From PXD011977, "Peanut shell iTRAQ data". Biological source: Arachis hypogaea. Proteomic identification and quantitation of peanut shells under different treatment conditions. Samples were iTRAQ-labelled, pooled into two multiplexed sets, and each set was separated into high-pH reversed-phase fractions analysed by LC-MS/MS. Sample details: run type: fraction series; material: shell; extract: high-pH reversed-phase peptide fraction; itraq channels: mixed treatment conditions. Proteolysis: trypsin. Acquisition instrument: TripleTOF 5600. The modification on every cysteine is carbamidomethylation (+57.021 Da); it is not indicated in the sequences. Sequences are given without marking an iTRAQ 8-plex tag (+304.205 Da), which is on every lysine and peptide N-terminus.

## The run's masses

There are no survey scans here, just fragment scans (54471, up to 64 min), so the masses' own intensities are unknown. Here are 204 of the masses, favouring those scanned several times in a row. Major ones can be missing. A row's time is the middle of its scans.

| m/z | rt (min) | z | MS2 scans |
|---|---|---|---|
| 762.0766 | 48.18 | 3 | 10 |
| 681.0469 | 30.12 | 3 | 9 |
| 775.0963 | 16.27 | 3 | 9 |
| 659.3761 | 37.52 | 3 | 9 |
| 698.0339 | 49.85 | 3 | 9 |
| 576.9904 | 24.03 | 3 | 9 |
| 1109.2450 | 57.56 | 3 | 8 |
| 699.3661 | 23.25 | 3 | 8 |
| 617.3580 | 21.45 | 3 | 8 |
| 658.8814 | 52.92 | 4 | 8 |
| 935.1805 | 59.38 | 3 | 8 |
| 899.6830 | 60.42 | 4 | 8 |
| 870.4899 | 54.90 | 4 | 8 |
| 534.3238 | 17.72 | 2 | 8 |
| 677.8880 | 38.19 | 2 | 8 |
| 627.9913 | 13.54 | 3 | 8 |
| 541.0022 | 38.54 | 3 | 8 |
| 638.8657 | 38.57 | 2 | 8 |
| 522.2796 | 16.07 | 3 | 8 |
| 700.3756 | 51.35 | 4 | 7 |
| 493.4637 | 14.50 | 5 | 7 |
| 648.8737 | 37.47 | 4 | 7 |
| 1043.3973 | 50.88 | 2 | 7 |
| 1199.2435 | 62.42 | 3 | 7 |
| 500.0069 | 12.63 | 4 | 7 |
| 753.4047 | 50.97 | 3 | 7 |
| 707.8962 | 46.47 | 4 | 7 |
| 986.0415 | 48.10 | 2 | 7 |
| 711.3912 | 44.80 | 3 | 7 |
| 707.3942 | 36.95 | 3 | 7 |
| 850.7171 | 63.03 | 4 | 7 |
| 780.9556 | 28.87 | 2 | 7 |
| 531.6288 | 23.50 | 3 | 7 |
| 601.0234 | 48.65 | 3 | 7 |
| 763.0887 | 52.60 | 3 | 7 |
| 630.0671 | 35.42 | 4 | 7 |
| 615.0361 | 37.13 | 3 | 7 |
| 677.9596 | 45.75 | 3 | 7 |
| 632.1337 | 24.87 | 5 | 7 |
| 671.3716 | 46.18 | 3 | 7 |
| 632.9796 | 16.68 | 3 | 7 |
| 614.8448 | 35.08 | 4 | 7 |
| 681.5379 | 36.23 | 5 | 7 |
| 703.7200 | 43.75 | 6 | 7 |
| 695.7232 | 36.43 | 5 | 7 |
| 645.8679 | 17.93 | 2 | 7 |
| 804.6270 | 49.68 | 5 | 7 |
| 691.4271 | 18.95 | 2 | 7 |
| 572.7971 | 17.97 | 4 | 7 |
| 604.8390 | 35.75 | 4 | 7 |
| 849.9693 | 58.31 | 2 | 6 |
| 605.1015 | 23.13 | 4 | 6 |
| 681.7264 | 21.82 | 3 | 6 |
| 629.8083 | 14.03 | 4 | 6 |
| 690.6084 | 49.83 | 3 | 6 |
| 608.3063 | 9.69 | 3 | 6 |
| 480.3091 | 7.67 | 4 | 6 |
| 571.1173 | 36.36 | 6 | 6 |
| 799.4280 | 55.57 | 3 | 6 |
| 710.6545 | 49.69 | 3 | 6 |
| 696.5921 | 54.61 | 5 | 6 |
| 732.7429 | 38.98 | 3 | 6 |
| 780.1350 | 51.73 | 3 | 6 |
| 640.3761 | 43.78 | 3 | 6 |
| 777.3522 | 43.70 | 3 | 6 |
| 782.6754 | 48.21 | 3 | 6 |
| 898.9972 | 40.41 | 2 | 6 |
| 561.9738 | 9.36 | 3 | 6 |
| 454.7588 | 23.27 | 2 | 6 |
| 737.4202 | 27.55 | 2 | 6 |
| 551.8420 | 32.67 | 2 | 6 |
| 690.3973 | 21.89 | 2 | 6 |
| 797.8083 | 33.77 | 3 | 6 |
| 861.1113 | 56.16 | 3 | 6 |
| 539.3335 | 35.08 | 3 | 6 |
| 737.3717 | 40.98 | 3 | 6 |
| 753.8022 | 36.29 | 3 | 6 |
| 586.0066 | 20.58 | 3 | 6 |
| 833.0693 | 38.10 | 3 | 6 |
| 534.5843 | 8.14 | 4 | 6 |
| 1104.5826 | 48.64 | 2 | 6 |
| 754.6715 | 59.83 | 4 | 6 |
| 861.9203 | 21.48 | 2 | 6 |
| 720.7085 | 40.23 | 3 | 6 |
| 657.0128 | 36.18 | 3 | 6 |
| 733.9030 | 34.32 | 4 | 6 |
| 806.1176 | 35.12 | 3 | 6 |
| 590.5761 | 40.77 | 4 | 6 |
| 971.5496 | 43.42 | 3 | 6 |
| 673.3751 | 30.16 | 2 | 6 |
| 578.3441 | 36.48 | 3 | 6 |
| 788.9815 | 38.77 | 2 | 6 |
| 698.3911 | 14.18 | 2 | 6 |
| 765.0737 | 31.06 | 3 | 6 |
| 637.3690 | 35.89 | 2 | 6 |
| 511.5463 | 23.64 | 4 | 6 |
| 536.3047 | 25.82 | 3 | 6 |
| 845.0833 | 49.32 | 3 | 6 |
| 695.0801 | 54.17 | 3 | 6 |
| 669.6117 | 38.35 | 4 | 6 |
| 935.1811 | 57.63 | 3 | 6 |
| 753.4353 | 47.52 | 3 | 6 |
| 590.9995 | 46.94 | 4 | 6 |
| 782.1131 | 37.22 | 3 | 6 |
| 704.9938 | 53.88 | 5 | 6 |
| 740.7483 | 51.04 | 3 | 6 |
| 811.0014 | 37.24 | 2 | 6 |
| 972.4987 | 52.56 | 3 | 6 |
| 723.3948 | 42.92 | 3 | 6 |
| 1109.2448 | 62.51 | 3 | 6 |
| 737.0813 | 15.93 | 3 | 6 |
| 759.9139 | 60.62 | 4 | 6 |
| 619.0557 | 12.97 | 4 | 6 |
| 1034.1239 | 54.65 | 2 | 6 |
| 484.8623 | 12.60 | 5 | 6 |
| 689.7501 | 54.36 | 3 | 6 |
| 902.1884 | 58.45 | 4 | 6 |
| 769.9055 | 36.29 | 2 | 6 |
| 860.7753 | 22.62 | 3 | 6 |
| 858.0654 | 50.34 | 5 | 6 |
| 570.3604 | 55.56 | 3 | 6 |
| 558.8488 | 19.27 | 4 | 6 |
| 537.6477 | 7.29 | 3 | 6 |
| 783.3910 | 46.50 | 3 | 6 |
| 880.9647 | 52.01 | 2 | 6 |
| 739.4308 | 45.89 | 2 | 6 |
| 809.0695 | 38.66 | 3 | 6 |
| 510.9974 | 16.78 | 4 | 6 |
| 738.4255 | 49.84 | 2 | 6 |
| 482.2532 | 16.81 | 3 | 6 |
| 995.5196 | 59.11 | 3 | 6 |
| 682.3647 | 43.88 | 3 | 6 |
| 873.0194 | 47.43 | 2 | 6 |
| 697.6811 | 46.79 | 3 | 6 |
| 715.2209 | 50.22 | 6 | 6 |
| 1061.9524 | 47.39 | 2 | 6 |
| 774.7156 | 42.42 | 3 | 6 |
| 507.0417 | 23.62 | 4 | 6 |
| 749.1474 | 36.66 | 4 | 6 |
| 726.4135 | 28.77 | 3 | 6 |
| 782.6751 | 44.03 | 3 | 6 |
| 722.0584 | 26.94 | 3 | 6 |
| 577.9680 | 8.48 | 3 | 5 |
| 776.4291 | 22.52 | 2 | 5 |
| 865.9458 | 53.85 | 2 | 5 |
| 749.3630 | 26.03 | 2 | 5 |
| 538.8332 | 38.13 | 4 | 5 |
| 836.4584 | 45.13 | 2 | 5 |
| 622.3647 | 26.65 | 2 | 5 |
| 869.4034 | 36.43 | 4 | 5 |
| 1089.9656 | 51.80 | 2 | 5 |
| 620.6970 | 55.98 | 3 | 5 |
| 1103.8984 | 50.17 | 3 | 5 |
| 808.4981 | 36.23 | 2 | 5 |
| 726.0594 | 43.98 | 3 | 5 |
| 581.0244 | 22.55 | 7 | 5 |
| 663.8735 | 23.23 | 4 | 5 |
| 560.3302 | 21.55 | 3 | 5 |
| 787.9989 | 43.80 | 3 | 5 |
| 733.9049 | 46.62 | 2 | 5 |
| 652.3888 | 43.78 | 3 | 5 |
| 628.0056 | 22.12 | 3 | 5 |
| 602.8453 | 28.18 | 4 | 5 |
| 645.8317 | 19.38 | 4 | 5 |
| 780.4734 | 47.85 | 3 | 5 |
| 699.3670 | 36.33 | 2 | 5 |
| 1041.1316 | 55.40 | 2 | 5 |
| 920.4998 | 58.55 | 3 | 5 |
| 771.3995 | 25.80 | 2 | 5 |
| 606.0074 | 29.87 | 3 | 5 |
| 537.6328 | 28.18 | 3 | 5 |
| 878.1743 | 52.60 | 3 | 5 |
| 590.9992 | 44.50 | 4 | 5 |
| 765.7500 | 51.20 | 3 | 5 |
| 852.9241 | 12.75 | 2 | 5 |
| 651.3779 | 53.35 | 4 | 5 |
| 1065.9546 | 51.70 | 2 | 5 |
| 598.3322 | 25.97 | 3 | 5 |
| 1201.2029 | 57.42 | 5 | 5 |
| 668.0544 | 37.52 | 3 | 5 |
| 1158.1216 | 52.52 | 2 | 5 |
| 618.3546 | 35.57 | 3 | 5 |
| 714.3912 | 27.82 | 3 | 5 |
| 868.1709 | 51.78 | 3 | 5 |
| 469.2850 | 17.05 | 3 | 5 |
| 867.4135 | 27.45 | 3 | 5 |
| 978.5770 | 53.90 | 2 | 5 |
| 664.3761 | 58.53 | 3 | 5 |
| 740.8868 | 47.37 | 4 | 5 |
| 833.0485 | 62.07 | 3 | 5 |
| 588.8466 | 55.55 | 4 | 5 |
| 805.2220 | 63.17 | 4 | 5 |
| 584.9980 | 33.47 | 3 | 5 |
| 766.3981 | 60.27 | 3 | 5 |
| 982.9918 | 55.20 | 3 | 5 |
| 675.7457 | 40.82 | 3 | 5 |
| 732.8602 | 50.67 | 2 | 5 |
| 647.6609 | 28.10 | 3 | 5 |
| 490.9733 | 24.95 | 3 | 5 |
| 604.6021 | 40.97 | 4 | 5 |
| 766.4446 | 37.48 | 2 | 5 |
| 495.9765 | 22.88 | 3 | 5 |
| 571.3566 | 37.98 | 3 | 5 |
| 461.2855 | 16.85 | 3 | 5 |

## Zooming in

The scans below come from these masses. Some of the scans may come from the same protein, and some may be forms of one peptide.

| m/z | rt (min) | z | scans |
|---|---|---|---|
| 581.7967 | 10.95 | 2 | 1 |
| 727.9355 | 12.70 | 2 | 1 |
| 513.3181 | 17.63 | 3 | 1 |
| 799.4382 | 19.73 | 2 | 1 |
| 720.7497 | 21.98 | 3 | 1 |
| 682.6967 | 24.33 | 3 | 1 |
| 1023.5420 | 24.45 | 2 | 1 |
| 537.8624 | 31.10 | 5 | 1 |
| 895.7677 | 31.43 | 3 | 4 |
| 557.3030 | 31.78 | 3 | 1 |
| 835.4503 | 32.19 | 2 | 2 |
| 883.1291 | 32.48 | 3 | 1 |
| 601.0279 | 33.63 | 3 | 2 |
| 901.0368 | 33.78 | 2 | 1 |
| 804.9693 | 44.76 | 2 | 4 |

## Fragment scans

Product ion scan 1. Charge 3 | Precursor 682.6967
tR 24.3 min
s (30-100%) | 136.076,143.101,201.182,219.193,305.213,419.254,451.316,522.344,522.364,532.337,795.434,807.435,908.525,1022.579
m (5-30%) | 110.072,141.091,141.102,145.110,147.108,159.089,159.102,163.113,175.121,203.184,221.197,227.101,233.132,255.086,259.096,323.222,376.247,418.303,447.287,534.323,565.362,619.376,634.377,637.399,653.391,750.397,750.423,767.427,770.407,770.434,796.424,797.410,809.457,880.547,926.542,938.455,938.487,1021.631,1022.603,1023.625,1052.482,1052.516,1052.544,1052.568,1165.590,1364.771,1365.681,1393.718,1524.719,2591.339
Top hit: NISMGMNLNNMAK, probability 99%
Protein: DNA sliding clamp PCNA (Ahy_A06g026732, A0A445CLH1)
Marked peaks:
305.213  cleaved tag
419.254  b1
451.316  y1
522.364  y2
532.337  b2
619.376  b3
653.391  y3
750.423  b4
767.427  y4
807.435  b5
938.487  b6
1052.516  b7
1165.590  b8
1524.719  b11

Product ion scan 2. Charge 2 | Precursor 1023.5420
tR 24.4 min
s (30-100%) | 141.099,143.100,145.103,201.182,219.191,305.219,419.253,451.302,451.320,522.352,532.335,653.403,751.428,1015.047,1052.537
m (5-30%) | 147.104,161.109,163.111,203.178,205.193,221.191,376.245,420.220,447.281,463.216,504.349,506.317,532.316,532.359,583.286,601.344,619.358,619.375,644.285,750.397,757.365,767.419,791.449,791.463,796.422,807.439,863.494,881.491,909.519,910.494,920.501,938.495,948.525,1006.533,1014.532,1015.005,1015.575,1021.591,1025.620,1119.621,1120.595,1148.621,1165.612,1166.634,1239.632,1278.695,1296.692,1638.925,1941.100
Same neutral mass as scan 1, in a different charge state and at about the same time. The peaks in common include scan 1's b3, b5, b6, b7, b8, y1, y2 and y3.
Top hit: NISMGMNLNNMAK, probability 99%
Protein: DNA sliding clamp PCNA (Ahy_A06g026732, A0A445CLH1)
Marked peaks:
419.253  b1
451.320  y1
504.349  a2
522.352  y2
532.335  b2
619.375  b3
653.403  y3
807.439  b5
881.491  y5
938.495  b6
1014.532  precursor-H2O²⁺
1015.047  precursor-NH3²⁺
1052.537  b7
1165.612  b8
1239.632  y8
1296.692  y9

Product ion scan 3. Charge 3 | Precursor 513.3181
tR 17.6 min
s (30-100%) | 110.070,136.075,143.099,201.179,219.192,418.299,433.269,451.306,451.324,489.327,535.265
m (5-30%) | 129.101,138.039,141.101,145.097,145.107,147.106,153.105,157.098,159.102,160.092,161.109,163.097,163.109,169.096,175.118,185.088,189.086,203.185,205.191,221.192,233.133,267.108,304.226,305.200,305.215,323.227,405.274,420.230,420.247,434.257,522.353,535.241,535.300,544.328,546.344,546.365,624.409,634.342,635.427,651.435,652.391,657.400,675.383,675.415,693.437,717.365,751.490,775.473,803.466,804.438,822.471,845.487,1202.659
Top hit: LATTPDIAK, probability 60%
Protein: cellulase (Ahy_A01g000628, A0A445EKZ8), if the peptide is right
Marked peaks:
418.299  b1
451.324  y1
489.327  b2
522.353  y2
635.427  y3

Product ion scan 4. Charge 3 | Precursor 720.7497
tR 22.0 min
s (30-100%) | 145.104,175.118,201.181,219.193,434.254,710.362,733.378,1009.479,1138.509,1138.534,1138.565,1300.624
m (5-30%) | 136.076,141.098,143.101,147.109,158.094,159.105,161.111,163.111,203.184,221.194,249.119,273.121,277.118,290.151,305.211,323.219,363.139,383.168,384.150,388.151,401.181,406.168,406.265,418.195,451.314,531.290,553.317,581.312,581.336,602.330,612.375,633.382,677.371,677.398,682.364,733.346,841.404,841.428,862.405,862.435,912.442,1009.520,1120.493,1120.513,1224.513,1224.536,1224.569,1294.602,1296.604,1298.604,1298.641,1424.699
Top hit: none found

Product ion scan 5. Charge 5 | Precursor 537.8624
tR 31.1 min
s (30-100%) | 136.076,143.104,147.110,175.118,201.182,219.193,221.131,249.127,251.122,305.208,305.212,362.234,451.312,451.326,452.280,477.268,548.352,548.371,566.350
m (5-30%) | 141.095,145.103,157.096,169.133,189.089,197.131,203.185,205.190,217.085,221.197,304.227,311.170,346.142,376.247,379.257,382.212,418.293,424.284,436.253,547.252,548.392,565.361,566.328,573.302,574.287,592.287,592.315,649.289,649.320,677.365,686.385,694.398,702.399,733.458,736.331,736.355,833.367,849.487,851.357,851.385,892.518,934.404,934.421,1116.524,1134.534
Top hit: GDDGSDTVTFMFESPTQDK, probability 99%
Protein: DNA sliding clamp PCNA (Ahy_A06g026732, A0A445CLH1)
Marked peaks:
305.212  cleaved tag
362.234  b1
451.312  y1
477.268  b2
566.350  y2
574.287  b3-H2O
592.287  b3
649.320  b4
677.365  y3-NH3
694.398  y3
736.331  b5
833.367  b6-H2O
851.357  b6
892.518  y5
934.404  b7-H2O
1134.534  b9-H2O

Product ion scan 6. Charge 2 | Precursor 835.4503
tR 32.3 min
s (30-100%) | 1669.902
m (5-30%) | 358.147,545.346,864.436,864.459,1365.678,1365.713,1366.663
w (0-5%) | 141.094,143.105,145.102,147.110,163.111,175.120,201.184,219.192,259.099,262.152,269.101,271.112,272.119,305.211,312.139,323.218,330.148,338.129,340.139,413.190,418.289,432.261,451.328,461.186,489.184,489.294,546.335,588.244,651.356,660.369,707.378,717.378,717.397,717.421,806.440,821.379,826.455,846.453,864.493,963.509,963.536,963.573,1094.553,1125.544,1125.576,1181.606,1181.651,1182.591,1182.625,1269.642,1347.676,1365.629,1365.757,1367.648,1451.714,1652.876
Top hit: PSSMVFGDLAVSR, probability 99%
Protein: Peptidase A1 domain-containing protein (Ahy_A08g041108, A0A445C1N1)
Marked peaks:
175.120  y1
262.152  y2
305.211  cleaved tag
432.261  y4
489.294  b2
545.346  y5
660.369  y6
707.378  b4
717.397  y7
806.440  b5
826.455  precursor-H2O²⁺
846.453  y8-H2O
864.459  y8
963.536  y9
1094.553  y10
1125.544  b8
1181.606  y11
1669.902  precursor

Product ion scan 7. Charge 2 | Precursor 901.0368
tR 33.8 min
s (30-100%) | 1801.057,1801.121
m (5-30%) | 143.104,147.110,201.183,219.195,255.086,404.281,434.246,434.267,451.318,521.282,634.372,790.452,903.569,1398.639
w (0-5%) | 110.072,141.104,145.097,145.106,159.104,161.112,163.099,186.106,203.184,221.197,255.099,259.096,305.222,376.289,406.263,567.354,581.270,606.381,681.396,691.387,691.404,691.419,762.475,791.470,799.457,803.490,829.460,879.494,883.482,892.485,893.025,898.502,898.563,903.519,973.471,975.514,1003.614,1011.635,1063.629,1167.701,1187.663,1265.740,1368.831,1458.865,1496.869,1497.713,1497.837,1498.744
Top hit: ESLGVIVNSFK, probability 90%
Protein: Uncharacterized protein (Ahy_A09g045256, A0A445BLY8)
Marked peaks:
406.263  a1
434.246  b1
451.318  y1
521.282  b2
606.381  a3
634.372  b3
691.387  b4
790.452  b5
799.457  y4
1167.701  y8
1801.057  precursor

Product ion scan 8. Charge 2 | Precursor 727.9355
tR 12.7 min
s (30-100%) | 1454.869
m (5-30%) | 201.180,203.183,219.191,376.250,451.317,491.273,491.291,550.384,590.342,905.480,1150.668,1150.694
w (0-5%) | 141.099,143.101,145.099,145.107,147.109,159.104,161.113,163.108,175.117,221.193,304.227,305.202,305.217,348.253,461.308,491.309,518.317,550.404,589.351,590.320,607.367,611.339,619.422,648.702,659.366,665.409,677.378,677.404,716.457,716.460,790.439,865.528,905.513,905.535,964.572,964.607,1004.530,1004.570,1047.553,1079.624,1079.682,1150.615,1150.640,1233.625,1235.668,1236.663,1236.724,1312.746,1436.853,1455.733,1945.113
Top hit: ADVSIDVK, probability 99%
Protein: Ubiquinol oxidase (Ahy_A03g010568, A0A445DMQ3)
Marked peaks:
348.253  a1
376.250  b1
451.317  y1
491.273  b2
550.384  y2
590.342  b3
659.366  b4-H2O
665.409  y3
677.378  b4
865.528  y5
905.480  b6
964.607  y6
1004.570  b7
1079.624  y7
1454.869  precursor

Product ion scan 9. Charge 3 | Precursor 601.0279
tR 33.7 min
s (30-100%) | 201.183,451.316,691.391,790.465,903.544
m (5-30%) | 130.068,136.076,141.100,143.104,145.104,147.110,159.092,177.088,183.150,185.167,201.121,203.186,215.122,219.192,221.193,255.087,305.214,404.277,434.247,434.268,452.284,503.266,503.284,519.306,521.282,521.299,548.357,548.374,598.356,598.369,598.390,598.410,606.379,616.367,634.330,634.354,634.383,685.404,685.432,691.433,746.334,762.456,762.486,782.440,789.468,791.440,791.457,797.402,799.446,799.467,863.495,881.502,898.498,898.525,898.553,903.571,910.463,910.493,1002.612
Same neutral mass as scan 7, at another charge and at about the same time. The peaks in common include scan 7's b1, b2, b3, b4, b5, y1 and y4.
Top hit: ESLGVIVNSFK, probability 99%
Protein: Uncharacterized protein (Ahy_A09g045256, A0A445BLY8)
Marked peaks:
201.121  internal SL
305.214  cleaved tag
434.247  b1
451.316  y1
503.284  b2-H2O
521.282  b2
598.390  y2
606.379  a3
616.367  b3-H2O
634.383  b3
685.432  y3
691.391  b4
782.440  y4-NH3
790.465  b5
799.467  y4
881.502  y5-NH3
898.525  y5
903.544  b6
1002.612  b7

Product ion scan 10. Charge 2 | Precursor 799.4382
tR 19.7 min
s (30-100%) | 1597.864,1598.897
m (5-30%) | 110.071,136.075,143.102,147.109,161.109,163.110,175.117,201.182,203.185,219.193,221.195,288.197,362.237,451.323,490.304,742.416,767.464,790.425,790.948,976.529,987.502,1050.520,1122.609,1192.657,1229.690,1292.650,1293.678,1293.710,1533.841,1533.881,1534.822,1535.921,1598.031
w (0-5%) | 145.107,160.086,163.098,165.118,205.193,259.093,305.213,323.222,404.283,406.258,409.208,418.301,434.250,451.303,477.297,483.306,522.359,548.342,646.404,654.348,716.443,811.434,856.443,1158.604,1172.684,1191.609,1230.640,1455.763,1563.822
Top hit: GM[Oxidation]LSFPTQAGIR, probability 90%
Protein: Peptidase A1 domain-containing protein (Ahy_A08g041108, A0A445C1N1)
Marked peaks:
175.117  y1
288.197  y2
305.213  cleaved tag
362.237  b1
742.416  y7
790.425  precursor-H2O²⁺
856.443  b5
976.529  y9
1292.650  b10-H2O
1597.864  precursor

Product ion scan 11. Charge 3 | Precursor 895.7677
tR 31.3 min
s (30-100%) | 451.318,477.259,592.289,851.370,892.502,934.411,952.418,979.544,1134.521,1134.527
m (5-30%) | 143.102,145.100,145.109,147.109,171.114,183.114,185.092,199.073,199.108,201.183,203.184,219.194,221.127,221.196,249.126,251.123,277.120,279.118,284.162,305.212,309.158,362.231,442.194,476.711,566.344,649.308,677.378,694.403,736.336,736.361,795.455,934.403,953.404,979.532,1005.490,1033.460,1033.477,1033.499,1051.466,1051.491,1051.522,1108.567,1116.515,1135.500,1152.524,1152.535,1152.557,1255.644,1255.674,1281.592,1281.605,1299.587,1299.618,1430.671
Same neutral mass as scan 5, at another charge and at about the same time. The peaks in common include that scan's b3, b4, b5, b6, y1, y2, y3 and y5.
Top hit: GDDGSDTVTFMFESPTQDK, probability 99%
Protein: DNA sliding clamp PCNA (Ahy_A06g026732, A0A445CLH1)
Marked peaks:
171.114  internal PT-CO
185.092  internal SP
199.108  internal PT
277.120  internal FE
305.212  cleaved tag
362.231  b1
442.194  internal PTQD
451.318  y1
477.259  b2
566.344  y2
592.289  b3
649.308  b4
677.378  y3-NH3
694.403  y3
736.336  b5
795.455  y4
851.370  b6
892.502  y5
934.403  b7-H2O
952.418  b7
979.532  y6
1033.477  b8-H2O
1051.491  b8
1108.567  y7
1134.521  b9-H2O
1152.535  b9
1255.644  y8
1281.592  b10-H2O
1299.587  b10

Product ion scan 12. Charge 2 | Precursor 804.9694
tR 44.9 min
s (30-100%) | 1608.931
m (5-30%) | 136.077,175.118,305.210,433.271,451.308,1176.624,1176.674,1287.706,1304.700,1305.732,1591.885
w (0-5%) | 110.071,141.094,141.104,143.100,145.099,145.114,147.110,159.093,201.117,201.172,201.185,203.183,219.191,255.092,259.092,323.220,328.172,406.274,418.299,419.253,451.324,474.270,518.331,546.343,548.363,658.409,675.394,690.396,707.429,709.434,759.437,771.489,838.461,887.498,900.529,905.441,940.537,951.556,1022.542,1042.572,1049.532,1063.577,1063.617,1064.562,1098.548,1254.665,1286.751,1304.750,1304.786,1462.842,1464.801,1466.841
Top hit: QLYELALGLER, probability 99%
Protein: Uncharacterized protein (Ahy_A09g045256, A0A445BLY8)
Marked peaks:
136.077  immonium Y
175.118  y1
433.271  b1
474.270  y4
838.461  b4
900.529  y8
951.556  b5
1063.577  y9
1176.674  y10
1608.931  precursor

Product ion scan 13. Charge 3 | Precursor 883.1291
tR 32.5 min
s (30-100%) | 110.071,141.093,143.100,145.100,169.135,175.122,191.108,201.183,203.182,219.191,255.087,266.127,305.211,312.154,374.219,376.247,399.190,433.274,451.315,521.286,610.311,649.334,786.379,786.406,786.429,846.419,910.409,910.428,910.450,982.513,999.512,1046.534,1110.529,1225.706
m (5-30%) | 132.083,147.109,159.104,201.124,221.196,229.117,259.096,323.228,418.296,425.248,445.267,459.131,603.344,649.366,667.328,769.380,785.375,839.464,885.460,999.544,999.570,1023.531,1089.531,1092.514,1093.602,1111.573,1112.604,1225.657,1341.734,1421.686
Top hit: ASM[Oxidation]GQDLSPVDLINVHQFAQR via the M+1 peak, probability 99%
Protein: Nucleolar protein 56 (Ahy_B05g075329, A0A444Z111)
Marked peaks:
110.071  immonium H
305.211  cleaved tag
312.154  internal PVD
374.219  y3
376.247  b1
445.267  b2-H2O
521.286  y4
610.311  b3
649.334  y5
667.328  b4
769.380  y6-NH3
786.406  y6
846.419  b6-CH4SO
885.460  y7
910.428  b6
999.512  y8
1046.534  b8-CH4SO
1092.514  b8-H2O
1110.529  b8
1112.604  y9
1225.657  y10
1421.686  b11

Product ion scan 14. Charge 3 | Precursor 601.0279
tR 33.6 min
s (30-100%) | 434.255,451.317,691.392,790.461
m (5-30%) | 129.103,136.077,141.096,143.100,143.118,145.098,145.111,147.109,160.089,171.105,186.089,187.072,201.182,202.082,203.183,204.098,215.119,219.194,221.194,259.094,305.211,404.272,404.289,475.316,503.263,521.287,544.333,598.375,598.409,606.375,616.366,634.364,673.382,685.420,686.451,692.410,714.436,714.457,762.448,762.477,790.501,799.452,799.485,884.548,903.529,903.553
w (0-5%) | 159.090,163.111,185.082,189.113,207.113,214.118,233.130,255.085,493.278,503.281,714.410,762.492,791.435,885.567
The same precursor as scan 9 and at about the same time. The peaks in common include scan 9's b1, b2, b4, b5, b6, y1, y3 and y4.
Top hit: ESLGVIVNSFK, probability 99%
Protein: Uncharacterized protein (Ahy_A09g045256, A0A445BLY8)
Marked peaks:
202.082  internal NS
214.118  internal VN
305.211  cleaved tag
434.255  b1
451.317  y1
503.281  b2-H2O
521.287  b2
606.375  a3
616.366  b3-H2O
634.364  b3
673.382  b4-H2O
685.420  y3
691.392  b4
790.461  b5
799.452  y4
903.553  b6

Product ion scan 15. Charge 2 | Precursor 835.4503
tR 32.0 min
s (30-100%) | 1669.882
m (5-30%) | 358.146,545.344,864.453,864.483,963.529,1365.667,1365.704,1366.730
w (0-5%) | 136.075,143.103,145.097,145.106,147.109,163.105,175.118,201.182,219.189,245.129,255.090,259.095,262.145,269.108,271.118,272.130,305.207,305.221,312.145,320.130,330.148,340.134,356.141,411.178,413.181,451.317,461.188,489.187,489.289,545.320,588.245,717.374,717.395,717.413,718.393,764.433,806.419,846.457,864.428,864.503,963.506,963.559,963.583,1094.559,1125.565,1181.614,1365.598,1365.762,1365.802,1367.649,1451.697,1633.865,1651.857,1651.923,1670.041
Same precursor as scan 6 and at about the same time. Shared peaks include that scan's b8, y1, y5, y7, y8, y9, y10 and y11.
Top hit: PSSMVFGDLAVSR, probability 99%
Protein: Peptidase A1 domain-containing protein (Ahy_A08g041108, A0A445C1N1)
Marked peaks:
175.118  y1
245.129  y2-NH3
489.289  b2
545.344  y5
717.395  y7
846.457  y8-H2O
864.453  y8
963.529  y9
1094.559  y10
1125.565  b8
1181.614  y11

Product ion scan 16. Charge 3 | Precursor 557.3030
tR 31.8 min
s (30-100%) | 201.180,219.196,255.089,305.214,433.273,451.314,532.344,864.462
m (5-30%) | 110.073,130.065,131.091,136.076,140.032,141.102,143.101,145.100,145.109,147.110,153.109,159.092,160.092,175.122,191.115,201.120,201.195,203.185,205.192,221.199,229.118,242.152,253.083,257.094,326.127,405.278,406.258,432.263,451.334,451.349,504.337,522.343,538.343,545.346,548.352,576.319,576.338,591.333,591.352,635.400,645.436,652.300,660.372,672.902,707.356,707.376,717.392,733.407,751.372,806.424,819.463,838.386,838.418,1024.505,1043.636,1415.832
Same neutral mass as scan 6, at another charge. Shared peaks include that scan's b4, b5, y1, y4, y5, y6, y7 and y8.
Top hit: PSSMVFGDLAVSR, probability 90%
Protein: Peptidase A1 domain-containing protein (Ahy_A08g041108, A0A445C1N1)
Marked peaks:
175.122  y1
305.214  cleaved tag
432.263  y4
545.346  y5
576.338  b3
660.372  y6
707.376  b4
717.392  y7
806.424  b5
864.462  y8

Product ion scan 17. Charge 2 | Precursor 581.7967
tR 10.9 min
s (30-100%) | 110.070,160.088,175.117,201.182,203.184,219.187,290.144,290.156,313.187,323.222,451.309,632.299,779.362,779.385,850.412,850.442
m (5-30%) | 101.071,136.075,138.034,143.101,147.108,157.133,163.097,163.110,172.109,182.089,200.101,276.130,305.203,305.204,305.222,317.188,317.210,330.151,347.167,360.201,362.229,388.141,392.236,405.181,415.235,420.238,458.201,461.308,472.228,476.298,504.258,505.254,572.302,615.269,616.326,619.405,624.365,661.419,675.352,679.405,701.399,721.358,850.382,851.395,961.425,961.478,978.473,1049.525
Top hit: unassigned

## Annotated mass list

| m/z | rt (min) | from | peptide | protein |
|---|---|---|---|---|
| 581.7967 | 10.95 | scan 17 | unassigned | - |
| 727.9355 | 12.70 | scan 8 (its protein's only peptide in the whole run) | ADVSIDVK | Ubiquinol oxidase (A0A445DMQ3) (rests on one peptide) |
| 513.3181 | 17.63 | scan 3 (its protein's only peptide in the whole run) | LATTPDIAK (uncertain) | cellulase (A0A445EKZ8), if the peptide is right (rests on one peptide) |
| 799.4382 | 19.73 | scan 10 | GM[Oxidation]LSFPTQAGIR | Peptidase A1 domain-containing protein (A0A445C1N1) |
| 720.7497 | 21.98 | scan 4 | unassigned | - |
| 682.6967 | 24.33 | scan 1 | NISMGMNLNNMAK | DNA sliding clamp PCNA (A0A445CLH1) |
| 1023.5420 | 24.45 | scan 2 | NISMGMNLNNMAK | DNA sliding clamp PCNA (A0A445CLH1) |
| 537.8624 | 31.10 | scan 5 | GDDGSDTVTFMFESPTQDK | DNA sliding clamp PCNA (A0A445CLH1) |
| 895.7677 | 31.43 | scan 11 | GDDGSDTVTFMFESPTQDK | DNA sliding clamp PCNA (A0A445CLH1) |
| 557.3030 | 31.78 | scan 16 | PSSMVFGDLAVSR | Peptidase A1 domain-containing protein (A0A445C1N1) |
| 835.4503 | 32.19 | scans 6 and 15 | PSSMVFGDLAVSR | Peptidase A1 domain-containing protein (A0A445C1N1) |
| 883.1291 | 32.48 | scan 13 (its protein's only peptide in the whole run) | ASM[Oxidation]GQDLSPVDLINVHQFAQR via the M+1 peak | Nucleolar protein 56 (A0A444Z111) (rests on one peptide) |
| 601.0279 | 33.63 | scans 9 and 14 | ESLGVIVNSFK | Uncharacterized protein (A0A445BLY8) |
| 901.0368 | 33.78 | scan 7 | ESLGVIVNSFK | Uncharacterized protein (A0A445BLY8) |
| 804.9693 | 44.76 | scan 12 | QLYELALGLER | Uncharacterized protein (A0A445BLY8) |

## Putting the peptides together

- Scans 1, 2, 5 and 11: 2 peptides of DNA sliding clamp PCNA (Ahy_A06g026732, A0A445CLH1). These scans cover residues 65-77 and 92-110 of its 266 residues.
- Scans 6, 10, 15 and 16: 2 peptides of Peptidase A1 domain-containing protein (Ahy_A08g041108, A0A445C1N1). These scans cover residues 270-281 and 299-311 of its 483 residues.
- Scans 7, 9, 12 and 14: 2 peptides of Uncharacterized protein (Ahy_A09g045256, A0A445BLY8). These scans cover residues 287-297 and 672-682 of its 875 residues.